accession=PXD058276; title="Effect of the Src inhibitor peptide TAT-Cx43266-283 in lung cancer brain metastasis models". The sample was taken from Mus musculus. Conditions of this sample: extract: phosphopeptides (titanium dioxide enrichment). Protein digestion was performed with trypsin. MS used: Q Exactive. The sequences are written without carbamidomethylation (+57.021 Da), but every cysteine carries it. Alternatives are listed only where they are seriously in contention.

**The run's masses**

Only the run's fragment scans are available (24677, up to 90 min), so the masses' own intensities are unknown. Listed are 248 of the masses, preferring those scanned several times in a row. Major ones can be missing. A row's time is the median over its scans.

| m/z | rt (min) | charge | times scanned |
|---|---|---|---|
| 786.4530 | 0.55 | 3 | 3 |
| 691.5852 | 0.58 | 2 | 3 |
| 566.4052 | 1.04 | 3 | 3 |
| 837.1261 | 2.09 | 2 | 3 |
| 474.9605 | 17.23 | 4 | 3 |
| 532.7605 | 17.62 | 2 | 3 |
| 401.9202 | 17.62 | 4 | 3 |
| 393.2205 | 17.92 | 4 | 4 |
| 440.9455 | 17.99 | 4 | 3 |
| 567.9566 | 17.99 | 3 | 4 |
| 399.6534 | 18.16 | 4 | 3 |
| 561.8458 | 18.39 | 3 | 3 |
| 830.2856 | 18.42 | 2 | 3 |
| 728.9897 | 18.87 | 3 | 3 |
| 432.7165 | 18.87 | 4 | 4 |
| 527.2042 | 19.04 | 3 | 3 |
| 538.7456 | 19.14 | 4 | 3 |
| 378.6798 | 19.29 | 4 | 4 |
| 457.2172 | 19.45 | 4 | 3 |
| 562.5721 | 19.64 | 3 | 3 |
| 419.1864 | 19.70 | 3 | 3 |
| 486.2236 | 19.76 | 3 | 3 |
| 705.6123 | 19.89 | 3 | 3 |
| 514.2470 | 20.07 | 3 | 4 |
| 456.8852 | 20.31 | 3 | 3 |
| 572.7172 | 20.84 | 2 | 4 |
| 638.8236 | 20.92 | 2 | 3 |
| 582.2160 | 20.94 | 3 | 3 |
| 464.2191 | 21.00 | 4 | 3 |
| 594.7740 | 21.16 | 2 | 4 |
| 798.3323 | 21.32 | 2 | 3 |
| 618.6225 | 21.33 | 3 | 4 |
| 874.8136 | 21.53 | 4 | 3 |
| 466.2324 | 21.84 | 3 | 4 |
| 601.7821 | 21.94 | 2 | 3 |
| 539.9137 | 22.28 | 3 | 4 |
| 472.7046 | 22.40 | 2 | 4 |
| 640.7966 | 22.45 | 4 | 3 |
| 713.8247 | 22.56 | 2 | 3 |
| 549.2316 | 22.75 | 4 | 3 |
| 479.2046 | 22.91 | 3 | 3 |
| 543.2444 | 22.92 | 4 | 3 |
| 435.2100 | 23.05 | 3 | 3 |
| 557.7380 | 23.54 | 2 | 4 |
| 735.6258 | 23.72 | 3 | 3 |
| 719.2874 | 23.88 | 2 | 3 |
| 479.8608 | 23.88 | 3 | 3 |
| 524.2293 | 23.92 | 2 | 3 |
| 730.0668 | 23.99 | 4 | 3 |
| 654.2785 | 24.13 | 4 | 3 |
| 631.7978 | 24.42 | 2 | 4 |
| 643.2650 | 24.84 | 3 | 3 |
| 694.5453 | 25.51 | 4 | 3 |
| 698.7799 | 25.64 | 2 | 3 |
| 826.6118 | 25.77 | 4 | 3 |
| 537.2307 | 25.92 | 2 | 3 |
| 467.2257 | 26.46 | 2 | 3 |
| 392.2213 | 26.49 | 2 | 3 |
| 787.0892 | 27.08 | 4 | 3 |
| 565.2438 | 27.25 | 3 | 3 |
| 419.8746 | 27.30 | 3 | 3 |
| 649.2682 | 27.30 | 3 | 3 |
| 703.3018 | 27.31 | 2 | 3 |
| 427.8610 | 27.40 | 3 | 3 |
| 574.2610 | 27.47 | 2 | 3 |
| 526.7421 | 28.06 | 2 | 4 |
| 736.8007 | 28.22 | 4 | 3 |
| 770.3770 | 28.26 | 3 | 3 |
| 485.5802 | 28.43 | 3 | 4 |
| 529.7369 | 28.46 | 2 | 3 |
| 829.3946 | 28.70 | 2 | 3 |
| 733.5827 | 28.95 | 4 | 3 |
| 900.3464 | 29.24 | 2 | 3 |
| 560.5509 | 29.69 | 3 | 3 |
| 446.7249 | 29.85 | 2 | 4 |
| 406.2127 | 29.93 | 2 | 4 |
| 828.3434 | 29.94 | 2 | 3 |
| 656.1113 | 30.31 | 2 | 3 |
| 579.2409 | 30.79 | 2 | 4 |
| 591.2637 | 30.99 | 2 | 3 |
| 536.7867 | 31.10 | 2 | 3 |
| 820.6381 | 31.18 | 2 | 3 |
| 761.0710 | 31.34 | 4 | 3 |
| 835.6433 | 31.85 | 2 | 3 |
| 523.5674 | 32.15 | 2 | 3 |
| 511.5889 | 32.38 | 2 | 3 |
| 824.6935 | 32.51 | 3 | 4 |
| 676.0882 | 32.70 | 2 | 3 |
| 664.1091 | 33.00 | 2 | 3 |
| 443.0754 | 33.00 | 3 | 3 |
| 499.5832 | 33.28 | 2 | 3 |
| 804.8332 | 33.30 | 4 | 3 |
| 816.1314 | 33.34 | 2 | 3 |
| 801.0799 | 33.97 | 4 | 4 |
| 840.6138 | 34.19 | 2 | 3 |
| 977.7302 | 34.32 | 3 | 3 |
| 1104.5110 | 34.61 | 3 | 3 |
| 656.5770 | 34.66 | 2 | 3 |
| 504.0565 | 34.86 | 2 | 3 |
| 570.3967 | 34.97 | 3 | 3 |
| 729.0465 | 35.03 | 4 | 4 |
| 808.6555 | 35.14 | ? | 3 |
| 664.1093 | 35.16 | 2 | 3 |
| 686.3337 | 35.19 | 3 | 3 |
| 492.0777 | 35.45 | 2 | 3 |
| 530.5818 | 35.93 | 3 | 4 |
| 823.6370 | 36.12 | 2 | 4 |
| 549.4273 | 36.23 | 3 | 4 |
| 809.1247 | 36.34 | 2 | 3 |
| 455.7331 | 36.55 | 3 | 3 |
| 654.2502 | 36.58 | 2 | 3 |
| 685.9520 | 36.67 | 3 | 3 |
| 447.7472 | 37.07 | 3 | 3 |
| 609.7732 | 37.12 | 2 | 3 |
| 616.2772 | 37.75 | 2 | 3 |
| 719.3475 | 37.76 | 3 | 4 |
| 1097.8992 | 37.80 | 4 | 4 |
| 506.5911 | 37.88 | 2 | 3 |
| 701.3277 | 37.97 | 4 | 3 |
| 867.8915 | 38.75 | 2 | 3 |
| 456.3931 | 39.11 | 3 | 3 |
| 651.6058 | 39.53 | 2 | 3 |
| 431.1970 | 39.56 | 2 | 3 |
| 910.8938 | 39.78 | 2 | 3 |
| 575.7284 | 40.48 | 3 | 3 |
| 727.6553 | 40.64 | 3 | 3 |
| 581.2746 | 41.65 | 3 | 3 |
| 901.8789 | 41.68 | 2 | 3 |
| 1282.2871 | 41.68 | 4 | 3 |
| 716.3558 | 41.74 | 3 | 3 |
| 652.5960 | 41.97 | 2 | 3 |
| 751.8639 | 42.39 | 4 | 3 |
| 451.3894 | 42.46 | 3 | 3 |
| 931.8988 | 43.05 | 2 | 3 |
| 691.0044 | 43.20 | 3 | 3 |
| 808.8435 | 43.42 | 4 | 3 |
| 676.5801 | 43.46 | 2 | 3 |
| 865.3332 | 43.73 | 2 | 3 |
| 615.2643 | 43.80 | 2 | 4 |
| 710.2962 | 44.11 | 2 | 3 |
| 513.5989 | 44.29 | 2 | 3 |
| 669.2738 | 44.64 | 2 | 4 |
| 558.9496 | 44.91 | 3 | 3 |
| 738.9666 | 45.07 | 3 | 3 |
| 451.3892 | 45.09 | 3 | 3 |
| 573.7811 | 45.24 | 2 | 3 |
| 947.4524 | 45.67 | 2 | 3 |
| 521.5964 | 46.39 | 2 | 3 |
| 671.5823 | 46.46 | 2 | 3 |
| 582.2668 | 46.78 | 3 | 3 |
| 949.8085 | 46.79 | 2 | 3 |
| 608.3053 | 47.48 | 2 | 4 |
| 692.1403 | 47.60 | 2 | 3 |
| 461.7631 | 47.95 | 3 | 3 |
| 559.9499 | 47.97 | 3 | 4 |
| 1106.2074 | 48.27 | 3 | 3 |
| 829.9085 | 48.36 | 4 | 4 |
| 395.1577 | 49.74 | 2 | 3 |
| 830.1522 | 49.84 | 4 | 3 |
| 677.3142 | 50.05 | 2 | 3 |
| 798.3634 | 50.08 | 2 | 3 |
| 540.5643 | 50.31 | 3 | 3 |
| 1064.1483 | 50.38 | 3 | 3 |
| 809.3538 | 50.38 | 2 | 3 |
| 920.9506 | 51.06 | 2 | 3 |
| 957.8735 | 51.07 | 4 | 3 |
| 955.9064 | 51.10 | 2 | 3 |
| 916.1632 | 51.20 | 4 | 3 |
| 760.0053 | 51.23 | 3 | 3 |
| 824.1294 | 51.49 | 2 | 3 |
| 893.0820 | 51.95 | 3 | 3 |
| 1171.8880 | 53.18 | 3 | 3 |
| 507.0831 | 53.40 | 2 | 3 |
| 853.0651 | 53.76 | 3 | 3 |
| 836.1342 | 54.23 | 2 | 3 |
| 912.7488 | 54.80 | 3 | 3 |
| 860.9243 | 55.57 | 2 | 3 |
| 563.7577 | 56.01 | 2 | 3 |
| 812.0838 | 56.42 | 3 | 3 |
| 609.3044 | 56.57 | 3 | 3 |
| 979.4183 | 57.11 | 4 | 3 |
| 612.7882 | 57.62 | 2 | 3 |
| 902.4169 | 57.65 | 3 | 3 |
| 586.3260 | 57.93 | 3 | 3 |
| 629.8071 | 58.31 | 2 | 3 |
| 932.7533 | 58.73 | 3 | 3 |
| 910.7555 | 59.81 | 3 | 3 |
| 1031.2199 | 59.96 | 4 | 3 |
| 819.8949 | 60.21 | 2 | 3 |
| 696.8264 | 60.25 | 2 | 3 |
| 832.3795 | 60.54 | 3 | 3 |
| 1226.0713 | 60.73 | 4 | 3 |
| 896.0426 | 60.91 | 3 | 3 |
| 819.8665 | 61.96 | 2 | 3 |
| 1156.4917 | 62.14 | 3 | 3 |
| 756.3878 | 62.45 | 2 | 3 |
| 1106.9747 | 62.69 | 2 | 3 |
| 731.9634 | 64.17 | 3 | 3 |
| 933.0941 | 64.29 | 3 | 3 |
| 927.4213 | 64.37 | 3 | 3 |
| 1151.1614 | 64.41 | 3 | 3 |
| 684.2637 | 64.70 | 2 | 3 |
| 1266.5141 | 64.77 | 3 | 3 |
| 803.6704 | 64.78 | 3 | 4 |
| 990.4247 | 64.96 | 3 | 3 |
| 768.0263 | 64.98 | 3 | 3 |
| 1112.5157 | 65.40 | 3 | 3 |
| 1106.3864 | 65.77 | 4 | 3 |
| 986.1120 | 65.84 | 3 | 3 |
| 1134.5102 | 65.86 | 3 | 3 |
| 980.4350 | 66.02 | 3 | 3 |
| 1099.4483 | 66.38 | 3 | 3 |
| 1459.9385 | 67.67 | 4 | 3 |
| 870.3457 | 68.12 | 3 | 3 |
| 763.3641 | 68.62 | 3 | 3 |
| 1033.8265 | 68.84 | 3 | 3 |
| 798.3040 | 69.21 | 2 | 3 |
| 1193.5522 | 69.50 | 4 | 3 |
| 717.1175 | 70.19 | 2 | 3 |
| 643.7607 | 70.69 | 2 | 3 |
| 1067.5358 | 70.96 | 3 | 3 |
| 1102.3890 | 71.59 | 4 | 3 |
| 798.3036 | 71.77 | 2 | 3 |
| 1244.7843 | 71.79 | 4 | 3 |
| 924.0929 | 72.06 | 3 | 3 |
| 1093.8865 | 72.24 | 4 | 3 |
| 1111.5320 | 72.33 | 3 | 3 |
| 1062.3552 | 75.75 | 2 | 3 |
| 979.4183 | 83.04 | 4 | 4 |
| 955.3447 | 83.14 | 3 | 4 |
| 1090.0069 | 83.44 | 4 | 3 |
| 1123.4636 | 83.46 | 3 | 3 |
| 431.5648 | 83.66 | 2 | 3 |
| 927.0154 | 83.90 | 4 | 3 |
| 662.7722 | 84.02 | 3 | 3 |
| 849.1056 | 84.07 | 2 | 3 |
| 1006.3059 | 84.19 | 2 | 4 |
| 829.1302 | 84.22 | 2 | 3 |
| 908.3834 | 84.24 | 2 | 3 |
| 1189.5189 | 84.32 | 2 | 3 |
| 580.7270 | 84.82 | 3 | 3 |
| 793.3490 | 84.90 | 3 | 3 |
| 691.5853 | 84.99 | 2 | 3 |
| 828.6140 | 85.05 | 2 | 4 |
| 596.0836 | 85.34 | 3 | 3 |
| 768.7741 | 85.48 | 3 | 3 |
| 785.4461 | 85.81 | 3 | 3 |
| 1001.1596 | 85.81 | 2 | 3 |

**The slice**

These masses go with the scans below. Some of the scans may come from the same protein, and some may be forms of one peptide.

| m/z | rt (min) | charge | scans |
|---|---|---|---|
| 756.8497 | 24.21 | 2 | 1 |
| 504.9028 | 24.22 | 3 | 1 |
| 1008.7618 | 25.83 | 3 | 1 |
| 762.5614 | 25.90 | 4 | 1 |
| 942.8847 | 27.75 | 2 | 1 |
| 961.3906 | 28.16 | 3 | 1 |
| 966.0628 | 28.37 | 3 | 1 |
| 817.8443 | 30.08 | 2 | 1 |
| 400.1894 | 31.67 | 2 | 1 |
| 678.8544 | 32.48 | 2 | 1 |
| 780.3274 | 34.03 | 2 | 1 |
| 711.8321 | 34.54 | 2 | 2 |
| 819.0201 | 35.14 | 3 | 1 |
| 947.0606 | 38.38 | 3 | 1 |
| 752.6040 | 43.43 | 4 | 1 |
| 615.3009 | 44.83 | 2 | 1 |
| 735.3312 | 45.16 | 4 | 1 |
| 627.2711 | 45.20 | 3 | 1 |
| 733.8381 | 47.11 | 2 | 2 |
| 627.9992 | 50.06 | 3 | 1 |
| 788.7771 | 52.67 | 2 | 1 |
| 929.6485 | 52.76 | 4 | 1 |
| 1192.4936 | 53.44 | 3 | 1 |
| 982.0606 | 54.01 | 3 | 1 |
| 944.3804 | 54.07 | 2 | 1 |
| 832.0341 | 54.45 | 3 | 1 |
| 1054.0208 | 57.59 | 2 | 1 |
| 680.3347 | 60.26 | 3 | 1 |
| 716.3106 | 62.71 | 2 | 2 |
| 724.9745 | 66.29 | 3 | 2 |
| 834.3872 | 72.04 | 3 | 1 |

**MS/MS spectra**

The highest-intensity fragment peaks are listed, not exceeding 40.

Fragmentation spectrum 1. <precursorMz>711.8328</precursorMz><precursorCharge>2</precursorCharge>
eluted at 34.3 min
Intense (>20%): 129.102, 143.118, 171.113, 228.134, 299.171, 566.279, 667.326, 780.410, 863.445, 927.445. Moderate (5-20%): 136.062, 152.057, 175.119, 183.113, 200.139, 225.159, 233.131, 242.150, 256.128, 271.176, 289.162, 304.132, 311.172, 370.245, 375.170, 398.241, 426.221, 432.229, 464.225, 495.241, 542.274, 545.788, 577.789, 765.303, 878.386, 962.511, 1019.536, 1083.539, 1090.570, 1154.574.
Top candidate: AVAGVM[+15.9949]ITAS[+79.9663]HNR - 0.99
From: Glucose 1,6-bisphosphate synthase (Pgm2l1, Q8CAA7)
Peak labels: {"y1": 175.12, "y2": 289.16, "y3": 426.22, "y6": 765.30, "y7": 878.39, "b2": 171.11, "b3": 242.15, "b4": 299.17, "b5": 398.24, "y4-H3PO4": 495.24, "y5-H3PO4": 566.28, "y6-H3PO4": 667.33, "y7-H3PO4": 780.41, "y8-H3PO4": 927.45, "y8-H3PO4 2+": 464.23, "y10-H3PO4": 1083.54, "y10-H3PO4 2+": 542.27, "y11-H3PO4": 1154.57, "y11-H3PO4 2+": 577.79, "a2": 143.12, "a4": 271.18, "a5": 370.25, "internal VAG": 228.13, "internal GVM[+15.9949]": 304.13, "internal AGVM[+15.9949]": 375.17}

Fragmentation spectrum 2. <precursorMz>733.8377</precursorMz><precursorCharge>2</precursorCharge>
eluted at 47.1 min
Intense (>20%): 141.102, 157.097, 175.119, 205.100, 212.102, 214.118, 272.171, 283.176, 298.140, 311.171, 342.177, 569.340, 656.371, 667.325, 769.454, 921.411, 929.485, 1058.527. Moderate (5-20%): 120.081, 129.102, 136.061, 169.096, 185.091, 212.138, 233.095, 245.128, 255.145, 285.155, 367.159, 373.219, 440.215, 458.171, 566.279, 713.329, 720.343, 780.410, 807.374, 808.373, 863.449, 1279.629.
Top candidate: AAS[+79.9663]VECISPVTPR - 0.99
From: SHC-transforming protein 3 (Shc3, Q61120)
Peak labels: {"y1": 175.12, "y2": 272.17, "y3": 373.22, "y5": 569.34, "y6": 656.37, "y7": 769.45, "y8": 929.49, "y9": 1058.53, "y2-NH3": 255.15, "b3-H3PO4": 212.10, "b4-H3PO4": 311.17, "b5-H3PO4": 440.22, "b7-H3PO4": 713.33, "internal SP-CO": 157.10, "internal SP": 185.09}

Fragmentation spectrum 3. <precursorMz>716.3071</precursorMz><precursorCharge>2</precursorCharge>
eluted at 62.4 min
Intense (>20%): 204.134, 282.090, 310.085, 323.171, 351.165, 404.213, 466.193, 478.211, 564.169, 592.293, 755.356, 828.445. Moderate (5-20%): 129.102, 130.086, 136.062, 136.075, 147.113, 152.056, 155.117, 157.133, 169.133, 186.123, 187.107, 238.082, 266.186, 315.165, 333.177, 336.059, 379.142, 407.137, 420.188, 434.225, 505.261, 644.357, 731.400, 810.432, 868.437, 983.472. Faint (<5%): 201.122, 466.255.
Top candidate: [-17.0265]-QGS[+79.9663]LDIYSTAEGK - 0.99
From: SHC-transforming protein 3 (Shc3, Q61120)
Peak labels: {"y1": 147.11, "y2": 204.13, "y3": 333.18, "y4": 404.21, "y5": 505.26, "y6": 592.29, "y7": 755.36, "y8": 868.44, "y9": 983.47, "b3": 336.06, "b5": 564.17, "y1-H2O": 129.10, "y1-NH3": 130.09, "y2-H2O": 186.12, "y2-NH3": 187.11, "y3-H2O": 315.17, "b3-H3PO4": 238.08, "b4-H3PO4": 351.17, "b5-H3PO4": 466.19, "imm(Y)": 136.08}

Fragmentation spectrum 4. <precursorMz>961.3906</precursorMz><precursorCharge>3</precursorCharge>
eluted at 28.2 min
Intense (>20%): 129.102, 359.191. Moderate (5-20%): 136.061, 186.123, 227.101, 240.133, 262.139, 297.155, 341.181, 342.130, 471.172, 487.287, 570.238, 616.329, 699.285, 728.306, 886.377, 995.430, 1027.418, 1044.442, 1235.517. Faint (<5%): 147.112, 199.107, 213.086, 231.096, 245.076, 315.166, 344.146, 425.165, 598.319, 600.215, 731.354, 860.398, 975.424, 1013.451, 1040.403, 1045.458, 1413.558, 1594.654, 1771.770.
Top candidate: EGKPEDEVEPEDEEKS[+79.9663]DEDEKPDK - 0.90
From: Transcription elongation factor A protein-like 3 (Tceal3, Q8R0A5)
Peak labels: {"y1": 147.11, "y2": 262.14, "y3": 359.19, "y4": 487.29, "y5": 616.33, "y6": 731.35, "y7": 860.40, "y8": 975.42, "b3": 315.17, "y1-H2O": 129.10, "y3-H2O": 341.18, "y5-H2O": 598.32, "y9-H3PO4": 1044.44, "y15-H3PO4 2+": 886.38, "y21-H3PO4 2+": 1235.52, "b3-H2O": 297.16, "b9-H2O": 995.43, "b18-H3PO4 2+": 1027.42, "internal GK": 186.12, "internal PE-CO": 199.11, "internal PD": 213.09, "internal PE": 227.10, "internal ED": 245.08, "internal PED": 342.13, "internal DEV": 344.15, "internal PEDE": 471.17, "internal PEDEV": 570.24, "internal PEDEE": 600.22, "internal PEDEVE": 699.29, "internal PEDEEK": 728.31}

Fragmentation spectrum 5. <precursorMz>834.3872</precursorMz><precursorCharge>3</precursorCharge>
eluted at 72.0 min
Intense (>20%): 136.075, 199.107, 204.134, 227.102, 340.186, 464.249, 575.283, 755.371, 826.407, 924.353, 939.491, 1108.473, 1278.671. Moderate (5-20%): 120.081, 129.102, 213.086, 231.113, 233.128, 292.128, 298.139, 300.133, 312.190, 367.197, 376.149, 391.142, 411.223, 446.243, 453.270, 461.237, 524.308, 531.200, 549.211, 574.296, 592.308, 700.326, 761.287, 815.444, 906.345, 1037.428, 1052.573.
Top candidate: none found

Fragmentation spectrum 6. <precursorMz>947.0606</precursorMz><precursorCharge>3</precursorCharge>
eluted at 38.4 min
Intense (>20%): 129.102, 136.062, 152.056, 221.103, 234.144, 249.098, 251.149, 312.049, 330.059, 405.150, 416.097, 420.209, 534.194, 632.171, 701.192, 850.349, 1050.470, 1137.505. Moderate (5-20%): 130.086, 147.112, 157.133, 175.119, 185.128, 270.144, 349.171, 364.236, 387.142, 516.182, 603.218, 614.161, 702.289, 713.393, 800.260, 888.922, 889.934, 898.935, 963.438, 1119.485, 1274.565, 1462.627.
Top candidate: [-17.0265]-QHS[+79.9663]SESVSSINSATSHSSIGSGNDADSK - 0.90 / [-17.0265]-QHSS[+79.9663]ESVSSINSATSHSSIGSGNDADSK - 0.10
From: Neuron navigator 3 (Nav3, Q80TN7)
Peak labels, taking the likeliest candidate: {"y1": 147.11, "y2": 234.14, "y3": 349.17, "y4": 420.21, "y9": 850.35, "y10": 963.44, "y11": 1050.47, "y12": 1137.51, "y13": 1274.57, "y15": 1462.63, "b2": 249.10, "b3": 416.10, "b5": 632.17, "y1-H2O": 129.10, "y1-NH3": 130.09, "y12-H2O": 1119.49, "b4-H3PO4": 405.15, "b5-H3PO4": 534.19, "b5-H2O": 614.16, "b6-H2O": 701.19, "b7-H2O": 800.26, "a2": 221.10}

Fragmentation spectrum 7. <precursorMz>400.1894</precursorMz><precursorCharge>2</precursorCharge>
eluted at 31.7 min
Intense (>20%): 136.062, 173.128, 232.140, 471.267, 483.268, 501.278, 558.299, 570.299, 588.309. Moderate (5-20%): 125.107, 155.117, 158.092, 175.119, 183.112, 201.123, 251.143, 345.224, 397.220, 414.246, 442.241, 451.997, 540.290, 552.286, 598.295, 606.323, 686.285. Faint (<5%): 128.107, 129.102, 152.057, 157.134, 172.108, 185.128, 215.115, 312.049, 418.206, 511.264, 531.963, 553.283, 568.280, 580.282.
Top candidate: LSSS[+79.9663]LGR - 0.85 / LSS[+79.9663]SLGR - 0.10
From: Rhotekin (Rtkn, Q8C6B2)
Peak labels, taking the likeliest candidate: {"y1": 175.12, "y2": 232.14, "y3": 345.22, "y6": 686.29, "b2": 201.12, "y1-NH3": 158.09, "y2-NH3": 215.12, "y4-H3PO4": 414.25, "y5-H3PO4": 501.28, "y5-H3PO4 2+": 251.14, "y6-H3PO4": 588.31, "b2-H2O": 183.11, "a2": 173.13}

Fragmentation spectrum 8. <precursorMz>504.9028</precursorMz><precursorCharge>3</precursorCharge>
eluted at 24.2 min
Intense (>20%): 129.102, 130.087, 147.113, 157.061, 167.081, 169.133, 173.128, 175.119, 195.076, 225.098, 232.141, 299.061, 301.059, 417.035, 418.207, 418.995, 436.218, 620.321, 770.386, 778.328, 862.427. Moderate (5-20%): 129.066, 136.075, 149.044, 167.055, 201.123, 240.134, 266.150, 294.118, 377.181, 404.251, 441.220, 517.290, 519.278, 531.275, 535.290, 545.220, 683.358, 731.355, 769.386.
Top candidate: SS[+79.9663]PVTVNQTDKEK - 0.75 / S[+79.9663]SPVTVNQTDKEK - 0.20
From: Neuron navigator 3 (Nav3, Q80TN7)
Peak labels, taking the likeliest candidate: {"y1": 147.11, "y3": 404.25, "y4": 519.28, "y5": 620.32, "y7": 862.43, "y1-H2O": 129.10, "y1-NH3": 130.09, "y6-NH3": 731.36, "b2-H3PO4": 157.06}

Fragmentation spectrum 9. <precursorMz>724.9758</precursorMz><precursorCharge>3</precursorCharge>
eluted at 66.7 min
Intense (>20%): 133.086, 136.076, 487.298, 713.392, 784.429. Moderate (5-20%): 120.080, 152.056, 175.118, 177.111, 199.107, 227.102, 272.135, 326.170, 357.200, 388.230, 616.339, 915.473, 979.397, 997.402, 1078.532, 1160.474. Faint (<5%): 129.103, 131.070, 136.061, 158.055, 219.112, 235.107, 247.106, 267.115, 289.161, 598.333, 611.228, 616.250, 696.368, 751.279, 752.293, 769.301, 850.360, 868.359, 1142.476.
Top candidate: AYS[+79.9663]FCGTVEYMAPEVVNR - 0.85 / AYSFCGT[+79.9663]VEYMAPEVVNR - 0.15
From: Ribosomal protein S6 kinase alpha-1 (Rps6ka1, P18653) (or a close relative)
Peak labels, taking the likeliest candidate: {"y1": 175.12, "y2": 289.16, "y3": 388.23, "y4": 487.30, "y5": 616.34, "y6": 713.39, "y6 2+": 357.20, "y7": 784.43, "y8": 915.47, "y9": 1078.53, "b2": 235.11, "y2-NH3": 272.14, "y5-H2O": 598.33, "y6-NH3": 696.37, "b5-H3PO4": 611.23, "b7-H3PO4": 769.30, "b8-H3PO4": 868.36, "b9-H3PO4": 997.40, "b10-H3PO4": 1160.47, "internal PE-CO": 199.11, "internal PE": 227.10, "internal PEV": 326.17, "imm(F)": 120.08, "imm(Y)": 136.08}

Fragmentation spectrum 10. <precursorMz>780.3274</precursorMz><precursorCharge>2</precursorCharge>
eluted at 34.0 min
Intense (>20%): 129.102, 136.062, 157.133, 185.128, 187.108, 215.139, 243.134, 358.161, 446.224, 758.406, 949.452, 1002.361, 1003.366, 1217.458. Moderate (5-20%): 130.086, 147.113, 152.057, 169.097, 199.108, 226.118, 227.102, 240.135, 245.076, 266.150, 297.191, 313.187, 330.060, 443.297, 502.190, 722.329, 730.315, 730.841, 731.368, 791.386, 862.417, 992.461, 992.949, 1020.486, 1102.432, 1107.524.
Top candidate: S[+79.9663]SPTSASACGTQGLR - 0.50 / SS[+79.9663]PTSASACGTQGLR - 0.35
From: Neuron navigator 3 (Nav3, Q80TN7)
Peak labels, taking the likeliest candidate: {"y7": 791.39, "y8": 862.42, "y9": 949.45, "y10": 1020.49, "y11": 1107.52}

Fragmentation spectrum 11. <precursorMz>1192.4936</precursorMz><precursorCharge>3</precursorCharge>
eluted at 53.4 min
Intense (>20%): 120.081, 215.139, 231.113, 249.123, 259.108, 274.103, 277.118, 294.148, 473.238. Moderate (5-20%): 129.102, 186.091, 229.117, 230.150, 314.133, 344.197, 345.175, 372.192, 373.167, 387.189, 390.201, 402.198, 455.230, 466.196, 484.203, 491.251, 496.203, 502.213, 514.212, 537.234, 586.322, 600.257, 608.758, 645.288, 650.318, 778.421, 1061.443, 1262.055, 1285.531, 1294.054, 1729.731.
Top candidate: EFITGDVEPTDAESAWHS[+79.9663]ENEEEDKLAGDM[+15.9949]K - 0.65 / EFITGDVEPTDAES[+79.9663]AWHSENEEEDKLAGDM[+15.9949]K - 0.15 / EFITGDVEPT[+79.9663]DAESAWHSENEEEDKLAGDM[+15.9949]K - 0.05
From: Nucleosome assembly protein 1-like 4 (Nap1l4, Q78ZA7)
Peak labels, taking the likeliest candidate: {"y2": 294.15, "y4": 466.20, "y5": 537.23, "y6": 650.32, "b2": 277.12, "b3": 390.20, "b4": 491.25, "y1-H2O": 129.10, "y2-CH4SO": 230.15, "y3-CH4SO": 345.18, "y4-CH4SO": 402.20, "y6-CH4SO": 586.32, "y15-H3PO4": 1729.73, "y23-H3PO4 2+": 1294.05, "b2-H2O": 259.11, "b3-H2O": 372.19, "b4-H2O": 473.24, "b6-H2O": 645.29, "a2": 249.12, "internal IT": 215.14, "internal VE": 229.12, "internal TGD": 274.10, "internal PTD": 314.13, "internal ITGD": 387.19, "internal EEDK": 502.21, "internal PTDAE": 514.21, "imm(F)": 120.08}

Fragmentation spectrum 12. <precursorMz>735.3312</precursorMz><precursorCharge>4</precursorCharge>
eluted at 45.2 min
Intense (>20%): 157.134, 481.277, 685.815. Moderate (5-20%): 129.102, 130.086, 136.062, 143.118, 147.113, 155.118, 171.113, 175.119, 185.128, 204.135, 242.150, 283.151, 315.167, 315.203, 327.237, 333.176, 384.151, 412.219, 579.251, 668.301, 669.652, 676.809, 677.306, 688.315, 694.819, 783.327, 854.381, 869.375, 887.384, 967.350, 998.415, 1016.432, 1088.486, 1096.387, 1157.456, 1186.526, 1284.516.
Top candidate: TNDHSLDEGMGLVHSNTATEHIPS[+79.9663]PAK - 0.90
From: Hydroxymethylglutaryl-coenzyme A synthase C-terminal domain-containing protein (Hmgcs1, Q3UJQ2)
Peak labels: {"y1": 147.11, "y3": 315.20, "y5": 579.25, "b6": 668.30, "b7": 783.33, "b11": 1157.46, "b16 2+": 854.38, "y1-H2O": 129.10, "y1-NH3": 130.09, "y5-H3PO4": 481.28}

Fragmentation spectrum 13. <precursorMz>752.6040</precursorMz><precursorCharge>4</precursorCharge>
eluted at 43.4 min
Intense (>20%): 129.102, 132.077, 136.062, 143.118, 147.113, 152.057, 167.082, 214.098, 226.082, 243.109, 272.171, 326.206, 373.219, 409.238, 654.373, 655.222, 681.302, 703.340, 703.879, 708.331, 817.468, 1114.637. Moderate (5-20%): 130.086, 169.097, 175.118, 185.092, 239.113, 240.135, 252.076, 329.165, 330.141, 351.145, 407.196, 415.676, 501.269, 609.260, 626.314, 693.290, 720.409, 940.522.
Top candidate: NQSPAEAEKPAASTS[+79.9663]PSCPSLPPHLPTR - 0.45 / NQSPAEAEKPAAS[+79.9663]TSPSCPSLPPHLPTR - 0.15 / NQSPAEAEKPAASTSPS[+79.9663]CPSLPPHLPTR - 0.15 / NQSPAEAEKPAAST[+79.9663]SPSCPSLPPHLPTR - 0.10
From: Nuclear pore complex protein Nup88 (Nup88, Q8CEC0)
Peak labels, taking the likeliest candidate: {"y1": 175.12, "y3": 373.22, "y6": 720.41, "y7": 817.47, "y7 2+": 409.24, "y10": 1114.64, "b2": 243.11, "b3": 330.14, "b2-NH3": 226.08, "b6-H2O": 609.26, "internal PAA": 240.14, "internal PAEAEK": 626.31}

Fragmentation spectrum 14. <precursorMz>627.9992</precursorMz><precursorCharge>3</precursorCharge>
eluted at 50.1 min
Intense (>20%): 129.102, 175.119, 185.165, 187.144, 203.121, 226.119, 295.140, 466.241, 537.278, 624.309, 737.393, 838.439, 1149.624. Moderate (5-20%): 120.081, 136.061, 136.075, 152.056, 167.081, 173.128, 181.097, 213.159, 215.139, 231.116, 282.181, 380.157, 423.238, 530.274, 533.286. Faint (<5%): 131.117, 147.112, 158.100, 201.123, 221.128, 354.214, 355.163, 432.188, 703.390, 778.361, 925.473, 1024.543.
Top candidate: VLS[+79.9663]PQKPTITLSAYQR - 0.99
From: Nuclear pore complex protein Nup88 (Nup88, Q8CEC0)
Peak labels: {"y1": 175.12, "y3": 466.24, "y4": 537.28, "y5": 624.31, "y6": 737.39, "y7": 838.44, "y10": 1149.62, "y12 2+": 703.39, "b2": 213.16, "b3": 380.16, "b3-H3PO4": 282.18, "a2": 185.17, "internal LS-CO": 173.13, "internal TI-CO": 187.14, "internal LS": 201.12, "internal TI": 215.14, "internal PQ": 226.12, "internal PQK": 354.21, "imm(Y)": 136.08}

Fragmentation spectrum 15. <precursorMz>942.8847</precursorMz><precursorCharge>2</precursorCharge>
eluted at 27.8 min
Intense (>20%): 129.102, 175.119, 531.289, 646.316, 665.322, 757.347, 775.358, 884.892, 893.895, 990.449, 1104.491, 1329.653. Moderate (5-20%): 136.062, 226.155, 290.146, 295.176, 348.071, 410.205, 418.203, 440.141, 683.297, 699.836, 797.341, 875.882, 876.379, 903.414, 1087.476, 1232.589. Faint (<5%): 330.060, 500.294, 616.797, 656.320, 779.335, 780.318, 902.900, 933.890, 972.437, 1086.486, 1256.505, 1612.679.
Top candidate: GTDDS[+79.9663]PKNSQEDLQDR - 0.99
From: Transcription elongation factor A protein-like 3 (Tceal3, Q8R0A5) (or a close relative)
Peak labels: {"y1": 175.12, "y2": 290.15, "y3": 418.20, "y4": 531.29, "y5": 646.32, "y6": 775.36, "y7": 903.41, "y8": 990.45, "y9": 1104.49, "y10": 1232.59, "y10 2+": 616.80, "y11 2+": 665.32, "y6-H2O": 757.35, "y8-H2O": 972.44, "y9-H2O": 1086.49, "y11-H2O 2+": 656.32, "y12-H3PO4 2+": 699.84, "b7-H3PO4": 683.30, "b8-H3PO4": 797.34, "b12-H3PO4": 1256.51, "b15-H3PO4": 1612.68, "prec-H3PO4 2+": 893.90, "internal PK": 226.16}

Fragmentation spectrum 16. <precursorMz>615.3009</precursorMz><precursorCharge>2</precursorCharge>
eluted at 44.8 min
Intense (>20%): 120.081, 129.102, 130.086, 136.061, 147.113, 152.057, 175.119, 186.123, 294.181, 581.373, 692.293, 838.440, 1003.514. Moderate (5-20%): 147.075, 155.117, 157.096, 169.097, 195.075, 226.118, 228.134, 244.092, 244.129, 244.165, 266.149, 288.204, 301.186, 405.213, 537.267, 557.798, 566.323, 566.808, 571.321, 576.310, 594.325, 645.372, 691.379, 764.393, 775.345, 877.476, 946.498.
Top candidate: KGS[+79.9663]LNINEFK - 0.99
From: Protein S100-A13 (S100a13, P97352)
Peak labels: {"y1": 147.11, "y2": 294.18, "y4": 537.27, "y6": 764.39, "y7": 877.48, "b2": 186.12, "y1-H2O": 129.10, "y1-NH3": 130.09, "y3-H2O": 405.21, "y8-H3PO4": 946.50, "y9-H3PO4": 1003.51, "b2-NH3": 169.10, "b8-H3PO4": 838.44, "internal LN": 228.13, "internal NE": 244.09, "imm(F)": 120.08}

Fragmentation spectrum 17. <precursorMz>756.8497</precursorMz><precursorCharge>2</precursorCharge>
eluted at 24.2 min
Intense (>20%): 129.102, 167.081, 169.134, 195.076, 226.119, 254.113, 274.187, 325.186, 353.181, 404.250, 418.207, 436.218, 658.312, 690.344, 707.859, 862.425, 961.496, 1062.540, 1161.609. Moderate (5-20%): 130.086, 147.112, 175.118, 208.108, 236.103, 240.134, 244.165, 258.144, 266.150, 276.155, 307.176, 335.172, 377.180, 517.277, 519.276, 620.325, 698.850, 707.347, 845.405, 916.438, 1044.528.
Top candidate: SS[+79.9663]PVTVNQTDKEK - 0.85 / S[+79.9663]SPVTVNQTDKEK - 0.15
From: Neuron navigator 3 (Nav3, Q80TN7)
Peak labels, taking the likeliest candidate: {"y1": 147.11, "y2": 276.16, "y3": 404.25, "y4": 519.28, "y5": 620.33, "y7": 862.43, "y8": 961.50, "y9": 1062.54, "y10": 1161.61, "y1-H2O": 129.10, "y1-NH3": 130.09, "y2-H2O": 258.14, "y7-NH3": 845.41, "y9-H2O": 1044.53, "b3-H3PO4": 254.11, "b4-H3PO4": 353.18, "prec-H3PO4 2+": 707.86}

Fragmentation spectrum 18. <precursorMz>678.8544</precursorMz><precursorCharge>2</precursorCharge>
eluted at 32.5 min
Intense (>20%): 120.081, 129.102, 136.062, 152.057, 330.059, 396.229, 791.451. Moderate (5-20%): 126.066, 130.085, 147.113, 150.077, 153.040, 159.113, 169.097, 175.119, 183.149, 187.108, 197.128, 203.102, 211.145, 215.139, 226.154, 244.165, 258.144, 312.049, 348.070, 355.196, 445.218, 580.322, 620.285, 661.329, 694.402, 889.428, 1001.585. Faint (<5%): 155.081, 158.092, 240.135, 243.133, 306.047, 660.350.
Top candidate: SVAPLPPQRS[+79.9663]PK - 0.99
From: Rhotekin (Rtkn, Q8C6B2)
Peak labels: {"y1": 147.11, "y2": 244.17, "y7": 889.43, "y7 2+": 445.22, "b2": 187.11, "b3": 258.14, "b4": 355.20, "y1-H2O": 129.10, "y1-NH3": 130.09, "y2-H2O": 226.15, "y6-H3PO4": 694.40, "y7-H3PO4": 791.45, "y7-H3PO4 2+": 396.23, "y9-H3PO4": 1001.59, "b2-H2O": 169.10, "b3-H2O": 240.14, "a2": 159.11}

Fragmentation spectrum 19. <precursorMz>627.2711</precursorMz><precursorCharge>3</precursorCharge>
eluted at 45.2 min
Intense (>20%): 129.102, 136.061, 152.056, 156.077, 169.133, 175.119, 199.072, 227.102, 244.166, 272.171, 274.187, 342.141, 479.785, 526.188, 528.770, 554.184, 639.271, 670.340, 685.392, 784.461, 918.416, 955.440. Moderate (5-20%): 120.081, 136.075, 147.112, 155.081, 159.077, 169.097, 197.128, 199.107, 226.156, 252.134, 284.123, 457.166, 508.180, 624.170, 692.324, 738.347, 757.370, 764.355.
Top candidate: LPATSAESESAVIS[+79.9663]DGEH - 0.90
From: Hydroxymethylglutaryl-coenzyme A synthase C-terminal domain-containing protein (Hmgcs1, Q3UJQ2)
Peak labels: {"y1": 156.08, "y3": 342.14, "y4": 457.17, "y5": 624.17, "b7": 670.34, "b8": 757.37, "y5-H3PO4": 526.19, "y6-H3PO4": 639.27, "y7-H3PO4": 738.35, "b10-H2O": 955.44}

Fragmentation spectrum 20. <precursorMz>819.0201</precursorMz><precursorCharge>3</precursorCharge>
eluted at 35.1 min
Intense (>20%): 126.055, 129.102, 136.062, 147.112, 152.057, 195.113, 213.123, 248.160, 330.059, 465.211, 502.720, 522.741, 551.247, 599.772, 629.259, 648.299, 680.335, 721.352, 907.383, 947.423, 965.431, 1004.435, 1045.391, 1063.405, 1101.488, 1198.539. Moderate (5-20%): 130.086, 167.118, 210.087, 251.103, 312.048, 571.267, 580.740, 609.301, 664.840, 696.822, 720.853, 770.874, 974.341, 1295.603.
Top candidate: ESS[+79.9663]PPREEAPPPPPPTEDSCAK - 0.70 / ES[+79.9663]SPPREEAPPPPPPTEDSCAK - 0.20
From: DNA-binding protein SATB2 (Satb2, Q8VI24)
Peak labels, taking the likeliest candidate: {"y1": 147.11, "y4": 465.21, "y8": 907.38, "y9": 1004.44, "y9 2+": 502.72, "y10": 1101.49, "y10 2+": 551.25, "y11": 1198.54, "y11 2+": 599.77, "y12": 1295.60, "y12 2+": 648.30, "y13 2+": 696.82, "b9": 1063.41, "b10 2+": 580.74, "b11 2+": 629.26, "y1-H2O": 129.10, "y1-NH3": 130.09, "b9-H3PO4": 965.43, "b9-H2O": 1045.39, "internal PP-CO": 167.12, "internal PP": 195.11, "internal PPREE": 609.30, "internal PPREEA": 680.34}

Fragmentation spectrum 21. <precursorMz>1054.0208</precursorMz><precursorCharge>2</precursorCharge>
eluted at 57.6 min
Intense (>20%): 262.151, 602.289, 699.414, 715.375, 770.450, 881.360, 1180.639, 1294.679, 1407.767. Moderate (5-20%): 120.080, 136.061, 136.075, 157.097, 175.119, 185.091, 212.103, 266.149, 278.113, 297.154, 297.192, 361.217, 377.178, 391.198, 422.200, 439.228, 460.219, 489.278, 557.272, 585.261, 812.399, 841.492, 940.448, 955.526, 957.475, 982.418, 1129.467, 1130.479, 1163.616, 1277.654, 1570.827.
Top candidate: AAS[+79.9663]LNYLNQPNAAPLQVSR - 0.99
From: Kinesin light chain 4 (Klc4, Q9DBS5)
Peak labels: {"y1": 175.12, "y2": 262.15, "y3": 361.22, "y4": 489.28, "y6": 699.41, "y7": 770.45, "y8": 841.49, "y9": 955.53, "y11": 1180.64, "y12": 1294.68, "y13": 1407.77, "y14": 1570.83, "y11-NH3": 1163.62, "y12-NH3": 1277.65, "b3-H3PO4": 212.10, "b5-H3PO4": 439.23, "b6-H3PO4": 602.29, "b7-H3PO4": 715.38, "b9-H3PO4": 957.48, "internal NY": 278.11, "internal LNY": 391.20, "imm(Y)": 136.08}

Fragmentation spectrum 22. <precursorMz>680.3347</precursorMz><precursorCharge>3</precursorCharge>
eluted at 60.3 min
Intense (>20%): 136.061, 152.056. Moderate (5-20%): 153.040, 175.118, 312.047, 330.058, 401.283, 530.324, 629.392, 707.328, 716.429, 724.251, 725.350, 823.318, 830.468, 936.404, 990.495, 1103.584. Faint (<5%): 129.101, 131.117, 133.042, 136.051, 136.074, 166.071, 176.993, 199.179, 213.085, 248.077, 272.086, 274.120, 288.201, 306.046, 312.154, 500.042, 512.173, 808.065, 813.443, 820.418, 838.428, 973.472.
Top candidate: KTS[+79.9663]DPDVILCNSVELIR - 0.50 / KT[+79.9663]SDPDVILCNSVELIR - 0.45
From: Probable RNA polymerase II nuclear localization protein SLC7A6OS (Slc7a6os, Q7TPE5)
Peak labels, taking the likeliest candidate: {"y1": 175.12, "y2": 288.20, "y3": 401.28, "y4": 530.32, "y5": 629.39, "y6": 716.43, "y7": 830.47, "y8": 990.50, "y9": 1103.58, "b4": 512.17, "b6": 724.25, "b7": 823.32, "b8": 936.40, "y7-NH3": 813.44, "y8-NH3": 973.47, "b4-NH3 2+": 248.08, "b7-H3PO4": 725.35, "b8-H3PO4": 838.43, "internal DP": 213.09, "internal LC": 274.12, "internal PDV": 312.15, "imm(C(cam))": 133.04}

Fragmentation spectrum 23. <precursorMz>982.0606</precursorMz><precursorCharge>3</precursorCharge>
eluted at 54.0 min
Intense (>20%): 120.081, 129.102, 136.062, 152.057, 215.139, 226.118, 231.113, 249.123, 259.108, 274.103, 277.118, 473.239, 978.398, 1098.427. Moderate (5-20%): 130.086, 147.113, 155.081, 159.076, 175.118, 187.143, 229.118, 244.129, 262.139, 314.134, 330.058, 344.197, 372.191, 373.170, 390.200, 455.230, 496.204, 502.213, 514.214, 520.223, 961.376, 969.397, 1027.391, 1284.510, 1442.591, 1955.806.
Top candidate: EFITGDVEPTDAESAWHS[+79.9663]ENEEEDK - 0.90
From: Nucleosome assembly protein 1-like 4 (Nap1l4, Q78ZA7)
Peak labels: {"y1": 147.11, "y2": 262.14, "y4": 520.22, "y17 2+": 1027.39, "b2": 277.12, "b3": 390.20, "y1-H2O": 129.10, "y1-NH3": 130.09, "y2-H2O": 244.13, "y3-H2O": 373.17, "y4-H2O": 502.21, "y8-H3PO4": 961.38, "y9-H3PO4": 1098.43, "y10-H3PO4": 1284.51, "y12-H3PO4": 1442.59, "y17-H3PO4 2+": 978.40, "b2-H2O": 259.11, "b3-H2O": 372.19, "b4-H2O": 473.24, "a2": 249.12, "internal TG": 159.08, "internal IT-CO": 187.14, "internal IT": 215.14, "internal VE": 229.12, "internal TGD": 274.10, "internal PTD": 314.13, "internal PTDAE": 514.21, "imm(F)": 120.08}

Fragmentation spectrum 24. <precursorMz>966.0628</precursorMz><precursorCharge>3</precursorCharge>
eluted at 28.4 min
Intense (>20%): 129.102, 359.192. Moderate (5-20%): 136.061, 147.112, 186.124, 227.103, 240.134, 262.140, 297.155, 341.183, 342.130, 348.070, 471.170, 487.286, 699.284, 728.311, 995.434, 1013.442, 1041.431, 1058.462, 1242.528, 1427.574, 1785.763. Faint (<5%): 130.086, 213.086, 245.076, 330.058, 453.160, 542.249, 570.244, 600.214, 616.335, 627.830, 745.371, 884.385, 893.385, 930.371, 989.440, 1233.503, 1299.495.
Top candidate: EGKPEDEVEPEDEEKS[+79.9663]DEEEKPDK - 0.90
From: a variant or close relative of Transcription elongation factor A protein-like 3 (Tceal3, Q8R0A5)
Peak labels: {"y1": 147.11, "y2": 262.14, "y3": 359.19, "y4": 487.29, "y5": 616.34, "y6": 745.37, "y8": 989.44, "b9": 1013.44, "y1-H2O": 129.10, "y1-NH3": 130.09, "y3-H2O": 341.18, "y9-H3PO4": 1058.46, "y15-H3PO4": 1785.76, "y15-H3PO4 2+": 893.39, "y21-H3PO4 2+": 1242.53, "b3-H2O": 297.16, "b9-H2O": 995.43, "internal PED": 342.13, "internal PEDE": 471.17, "internal PEDEV": 570.24, "internal PEDEE": 600.21, "internal PEDEVE": 699.28, "internal PEDEEK": 728.31}

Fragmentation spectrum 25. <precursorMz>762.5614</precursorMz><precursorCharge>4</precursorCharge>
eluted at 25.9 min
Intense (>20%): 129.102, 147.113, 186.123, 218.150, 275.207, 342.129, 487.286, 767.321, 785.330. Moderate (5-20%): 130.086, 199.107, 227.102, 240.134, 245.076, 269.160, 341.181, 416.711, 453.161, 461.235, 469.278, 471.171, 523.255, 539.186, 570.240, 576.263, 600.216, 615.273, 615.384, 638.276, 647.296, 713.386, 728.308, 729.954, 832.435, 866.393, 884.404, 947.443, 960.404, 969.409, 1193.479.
Top candidate: unknown

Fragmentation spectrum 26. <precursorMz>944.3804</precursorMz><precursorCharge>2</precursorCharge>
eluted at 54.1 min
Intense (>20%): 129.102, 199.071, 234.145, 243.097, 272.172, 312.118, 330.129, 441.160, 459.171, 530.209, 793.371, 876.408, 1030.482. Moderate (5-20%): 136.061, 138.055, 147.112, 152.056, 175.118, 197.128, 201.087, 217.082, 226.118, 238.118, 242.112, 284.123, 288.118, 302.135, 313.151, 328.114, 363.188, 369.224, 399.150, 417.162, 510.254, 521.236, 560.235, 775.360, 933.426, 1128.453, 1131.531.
Top candidate: [+42.0106]-AESEAETPGT[+79.9663]PGEFESK - 0.99
From: Sulfotransferase 4A1 (Sult4a1, P63046)
Peak labels: {"y1": 147.11, "y2": 234.15, "y3": 363.19, "y4": 510.25, "y7": 793.37, "y10": 1128.45, "b2": 243.10, "b3": 330.13, "b4": 459.17, "b5": 530.21, "y1-H2O": 129.10, "y7-H2O": 775.36, "y8-H3PO4": 876.41, "y9-H3PO4": 933.43, "y10-H3PO4": 1030.48, "y11-H3PO4": 1131.53, "b3-H2O": 312.12, "b4-H2O": 441.16, "a3": 302.14, "internal ES-H2O": 199.07, "internal EA": 201.09, "internal ES": 217.08, "internal PGE": 284.12, "internal SEA": 288.12, "internal ESEA": 417.16, "internal PGEFE": 560.24}

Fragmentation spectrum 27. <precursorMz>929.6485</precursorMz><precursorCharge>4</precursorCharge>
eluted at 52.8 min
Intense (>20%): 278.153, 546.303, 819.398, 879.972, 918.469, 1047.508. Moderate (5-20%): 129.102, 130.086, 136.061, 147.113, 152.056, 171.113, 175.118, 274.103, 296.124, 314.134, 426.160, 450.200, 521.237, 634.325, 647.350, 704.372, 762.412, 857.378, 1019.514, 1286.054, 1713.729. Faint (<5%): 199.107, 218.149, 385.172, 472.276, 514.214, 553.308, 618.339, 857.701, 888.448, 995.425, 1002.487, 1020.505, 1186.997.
Top candidate: REFITGDVEPTDAESAWHS[+79.9663]ENEEEDKLAGDMK - 0.80 / REFITGDVEPTDAES[+79.9663]AWHSENEEEDKLAGDMK - 0.05
From: Nucleosome assembly protein 1-like 4 (Nap1l4, Q78ZA7)
Peak labels, taking the likeliest candidate: {"y1": 147.11, "y2": 278.15, "y4": 450.20, "y5": 521.24, "y6": 634.33, "y7": 762.41, "b4": 546.30, "b5": 647.35, "b6": 704.37, "b7": 819.40, "b8": 918.47, "b9": 1047.51, "y1-H2O": 129.10, "y1-NH3": 130.09, "y15-H3PO4": 1713.73, "y15-H3PO4 2+": 857.38, "y21-H3PO4 2+": 1187.00, "y23-H3PO4 2+": 1286.05, "a9": 1019.51, "internal PT-CO": 171.11, "internal PT": 199.11, "internal TGD": 274.10, "internal PTD-H2O": 296.12, "internal PTD": 314.13, "internal PTDA": 385.17, "internal PTDAE": 514.21}

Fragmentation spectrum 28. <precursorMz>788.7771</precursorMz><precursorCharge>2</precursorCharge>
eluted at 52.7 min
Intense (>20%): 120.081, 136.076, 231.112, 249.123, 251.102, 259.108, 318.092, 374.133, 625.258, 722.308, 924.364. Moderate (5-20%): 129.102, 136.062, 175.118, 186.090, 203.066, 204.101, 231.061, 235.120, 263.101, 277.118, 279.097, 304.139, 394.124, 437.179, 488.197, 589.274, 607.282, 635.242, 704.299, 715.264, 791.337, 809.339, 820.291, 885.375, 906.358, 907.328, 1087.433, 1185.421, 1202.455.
Top candidate: EFDYDSPHGLDS[+79.9663]D - 0.99
From: Probable RNA polymerase II nuclear localization protein SLC7A6OS (Slc7a6os, Q7TPE5)
Peak labels: {"y7": 820.29, "y8": 907.33, "y10": 1185.42, "b2": 277.12, "y2-H3PO4": 203.07, "y3-H3PO4": 318.09, "y5-H3PO4": 488.20, "y6-H3PO4": 625.26, "y7-H3PO4": 722.31, "y8-H3PO4": 809.34, "y9-H3PO4": 924.36, "y10-H3PO4": 1087.43, "y11-H3PO4": 1202.46, "y12-H2O 2+": 715.26, "b2-H2O": 259.11, "b3-H2O": 374.13, "a2": 249.12, "internal PH": 235.12, "internal DY-CO": 251.10, "internal FD": 263.10, "internal DY": 279.10, "internal DYD": 394.12, "internal DSPH": 437.18, "imm(F)": 120.08, "imm(Y)": 136.08}

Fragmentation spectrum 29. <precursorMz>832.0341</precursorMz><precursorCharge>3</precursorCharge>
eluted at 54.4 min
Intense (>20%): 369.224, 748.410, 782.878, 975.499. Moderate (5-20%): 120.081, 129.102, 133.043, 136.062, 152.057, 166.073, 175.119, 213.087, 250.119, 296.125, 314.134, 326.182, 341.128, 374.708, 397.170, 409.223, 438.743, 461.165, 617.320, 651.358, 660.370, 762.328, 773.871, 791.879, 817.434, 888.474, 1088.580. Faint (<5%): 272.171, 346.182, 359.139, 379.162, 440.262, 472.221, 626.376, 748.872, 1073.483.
Top candidate: TSPDTTFAEPTCLSAS[+79.9663]PPNAPPR - 0.90
From: Rho GTPase-activating protein 10 (Arhgap10, Q6Y5D8)
Peak labels: {"y1": 175.12, "y2": 272.17, "y3": 369.22, "y4": 440.26, "y6": 651.36, "y6 2+": 326.18, "y7": 748.41, "y7 2+": 374.71, "y10": 1073.48, "y8-H3PO4": 817.43, "y8-H3PO4 2+": 409.22, "y9-H3PO4": 888.47, "y10-H3PO4": 975.50, "y11-H3PO4": 1088.58, "internal PD": 213.09, "internal PDT-H2O": 296.13, "internal PDT": 314.13, "internal PTC-H2O": 341.13, "internal PTC": 359.14, "internal PTCL": 472.22, "imm(F)": 120.08, "imm(C(cam))": 133.04}

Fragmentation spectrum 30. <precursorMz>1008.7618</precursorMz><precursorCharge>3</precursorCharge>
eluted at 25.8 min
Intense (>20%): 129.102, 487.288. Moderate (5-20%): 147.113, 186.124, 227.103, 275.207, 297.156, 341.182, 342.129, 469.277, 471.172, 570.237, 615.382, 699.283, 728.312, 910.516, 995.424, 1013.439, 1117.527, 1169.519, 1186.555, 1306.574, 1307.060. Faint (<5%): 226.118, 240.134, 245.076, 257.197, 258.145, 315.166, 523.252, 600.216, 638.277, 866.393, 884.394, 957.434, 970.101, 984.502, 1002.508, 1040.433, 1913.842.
Relative to scan 24, the neutral mass is about 128.10 Da heavier. The peaks in common include that scan's b9 and y1. Moved by the same mass: scan 24's y3 to 487.29 (y4 here), y4 to 615.38 (y5 here), y8 to 1117.53 (y9 here).
Top candidate: EGKPEDEVEPEDEEKS[+79.9663]DEEEKPDKK - 0.90
From: a variant or close relative of Transcription elongation factor A protein-like 3 (Tceal3, Q8R0A5)
Peak labels: {"y1": 147.11, "y2": 275.21, "y4": 487.29, "y5": 615.38, "y8": 1002.51, "y9": 1117.53, "b3": 315.17, "b8": 884.39, "b9": 1013.44, "y1-H2O": 129.10, "y2-H2O": 257.20, "y4-H2O": 469.28, "y8-H2O": 984.50, "y10-H3PO4": 1186.56, "y16-H3PO4": 1913.84, "y16-H3PO4 2+": 957.43, "y22-H3PO4 2+": 1306.57, "b3-H2O": 297.16, "b5-H2O": 523.25, "b6-H2O": 638.28, "b8-H2O": 866.39, "b9-H2O": 995.42, "internal KPD": 341.18, "internal PED": 342.13, "internal PEDE": 471.17, "internal PEDEV": 570.24, "internal PEDEE": 600.22, "internal PEDEVE": 699.28, "internal PEDEEK": 728.31}

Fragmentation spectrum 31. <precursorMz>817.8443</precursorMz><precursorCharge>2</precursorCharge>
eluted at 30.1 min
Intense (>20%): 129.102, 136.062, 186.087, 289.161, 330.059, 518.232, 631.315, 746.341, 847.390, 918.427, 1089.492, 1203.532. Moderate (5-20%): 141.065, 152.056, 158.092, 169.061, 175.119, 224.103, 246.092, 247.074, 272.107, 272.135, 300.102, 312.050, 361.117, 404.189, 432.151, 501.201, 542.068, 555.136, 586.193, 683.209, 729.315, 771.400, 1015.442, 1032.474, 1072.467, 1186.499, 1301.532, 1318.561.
Top candidate: ANMDNGNATDINDNR - 0.99
From: Kinesin heavy chain isoform 5A (Kif5a, P33175)
Peak labels: {"y1": 175.12, "y2": 289.16, "y3": 404.19, "y4": 518.23, "y5": 631.32, "y6": 746.34, "y7": 847.39, "y8": 918.43, "y9": 1032.47, "y10": 1089.49, "y11": 1203.53, "y12": 1318.56, "b2": 186.09, "b4": 432.15, "y2-NH3": 272.14, "y4-NH3": 501.20, "y6-NH3": 729.32, "y9-NH3": 1015.44, "y10-NH3": 1072.47, "y11-NH3": 1186.50, "y12-NH3": 1301.53, "b2-NH3": 169.06, "b3-NH3": 300.10, "b6-NH3": 586.19, "a2": 158.09, "internal NM": 246.09, "internal MD": 247.07, "internal NMD": 361.12}

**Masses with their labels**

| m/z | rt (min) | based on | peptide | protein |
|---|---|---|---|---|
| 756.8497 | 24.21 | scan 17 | SS[+79.9663]PVTVNQTDKEK (site uncertain) | Nav3 |
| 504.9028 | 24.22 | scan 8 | SS[+79.9663]PVTVNQTDKEK (site uncertain) | Nav3 |
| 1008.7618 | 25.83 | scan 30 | EGKPEDEVEPEDEEKS[+79.9663]DEEEKPDKK | a variant or close relative of Tceal3 |
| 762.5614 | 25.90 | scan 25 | no label | - |
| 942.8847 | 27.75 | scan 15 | GTDDS[+79.9663]PKNSQEDLQDR | Tceal3 (or a close relative) |
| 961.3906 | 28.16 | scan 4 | EGKPEDEVEPEDEEKS[+79.9663]DEDEKPDK | Tceal3 |
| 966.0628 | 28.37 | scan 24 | EGKPEDEVEPEDEEKS[+79.9663]DEEEKPDK | a variant or close relative of Tceal3 |
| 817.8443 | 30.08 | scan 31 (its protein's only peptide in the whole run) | ANMDNGNATDINDNR | Kif5a (rests on one peptide) |
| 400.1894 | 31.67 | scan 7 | LSSS[+79.9663]LGR (site uncertain) | Rtkn |
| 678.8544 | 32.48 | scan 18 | SVAPLPPQRS[+79.9663]PK | Rtkn |
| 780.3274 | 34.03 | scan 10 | S[+79.9663]SPTSASACGTQGLR (site uncertain) | Nav3 |
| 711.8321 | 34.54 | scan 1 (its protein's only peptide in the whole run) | AVAGVM[+15.9949]ITAS[+79.9663]HNR | Pgm2l1 (rests on one peptide) |
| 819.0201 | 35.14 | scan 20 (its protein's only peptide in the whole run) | ESS[+79.9663]PPREEAPPPPPPTEDSCAK (site uncertain) | Satb2 (rests on one peptide) |
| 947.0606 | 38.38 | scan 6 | [-17.0265]-QHS[+79.9663]SESVSSINSATSHSSIGSGNDADSK (site uncertain) | Nav3 |
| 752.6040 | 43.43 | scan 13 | NQSPAEAEKPAASTS[+79.9663]PSCPSLPPHLPTR (site uncertain) | Nup88 |
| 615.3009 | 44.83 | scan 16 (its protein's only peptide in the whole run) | KGS[+79.9663]LNINEFK | S100a13 (rests on one peptide) |
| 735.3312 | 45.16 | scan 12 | TNDHSLDEGMGLVHSNTATEHIPS[+79.9663]PAK | Hmgcs1 |
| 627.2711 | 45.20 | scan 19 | LPATSAESESAVIS[+79.9663]DGEH | Hmgcs1 |
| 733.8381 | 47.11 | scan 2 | AAS[+79.9663]VECISPVTPR | Shc3 |
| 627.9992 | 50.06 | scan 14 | VLS[+79.9663]PQKPTITLSAYQR | Nup88 |
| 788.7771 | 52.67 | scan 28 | EFDYDSPHGLDS[+79.9663]D | Slc7a6os |
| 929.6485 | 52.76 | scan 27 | REFITGDVEPTDAESAWHS[+79.9663]ENEEEDKLAGDMK (site uncertain) | Nap1l4 |
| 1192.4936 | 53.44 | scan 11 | EFITGDVEPTDAESAWHS[+79.9663]ENEEEDKLAGDM[+15.9949]K (site uncertain) | Nap1l4 |
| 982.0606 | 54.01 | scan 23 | EFITGDVEPTDAESAWHS[+79.9663]ENEEEDK | Nap1l4 |
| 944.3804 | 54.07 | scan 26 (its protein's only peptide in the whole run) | [+42.0106]-AESEAETPGT[+79.9663]PGEFESK | Sult4a1 (rests on one peptide) |
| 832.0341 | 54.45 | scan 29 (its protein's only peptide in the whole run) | TSPDTTFAEPTCLSAS[+79.9663]PPNAPPR | Arhgap10 (rests on one peptide) |
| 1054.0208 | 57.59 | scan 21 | AAS[+79.9663]LNYLNQPNAAPLQVSR | Klc4 |
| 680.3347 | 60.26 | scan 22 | KTS[+79.9663]DPDVILCNSVELIR (site uncertain) | Slc7a6os |
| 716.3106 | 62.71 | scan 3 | [-17.0265]-QGS[+79.9663]LDIYSTAEGK | Shc3 |
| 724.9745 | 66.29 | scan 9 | AYS[+79.9663]FCGTVEYMAPEVVNR (site uncertain) | Rps6ka1 (or a close relative) |
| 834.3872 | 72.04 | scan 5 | no label | - |

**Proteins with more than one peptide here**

- Scans 2 and 3: 2 peptides of SHC-transforming protein 3 (Shc3, Q61120). These scans cover residues 280-292 and 352-364 of its 474 residues.
- Scans 4, 15, 24 and 30: 4 peptides of Transcription elongation factor A protein-like 3 (Tceal3, Q8R0A5) or of its close relatives.
- Scans 6, 8, 10 and 17: 3 peptides of Neuron navigator 3 (Nav3, Q80TN7). These scans cover residues 1192-1204, 1223-1237 and 1670-1697 of its 2359 residues.
- Scans 7 and 18: 2 peptides of Rhotekin (Rtkn, Q8C6B2). These scans cover residues 217-223 and 535-546 of its 564 residues.
- Scans 11, 23 and 27: 3 peptides of Nucleosome assembly protein 1-like 4 (Nap1l4, Q78ZA7). These scans cover residues 107-138 of its 375 residues.
- Scans 12 and 19: 2 peptides of Hydroxymethylglutaryl-coenzyme A synthase C-terminal domain-containing protein (Hmgcs1, Q3UJQ2). These scans cover residues 57-83 and 88-105 of its 105 residues.
- Scans 13 and 14: 2 peptides of Nuclear pore complex protein Nup88 (Nup88, Q8CEC0). These scans cover residues 33-60 and 708-723 of its 753 residues.
- Scans 22 and 28: 2 peptides of Probable RNA polymerase II nuclear localization protein SLC7A6OS (Slc7a6os, Q7TPE5). These scans cover residues 154-170 and 294-306 of its 306 residues.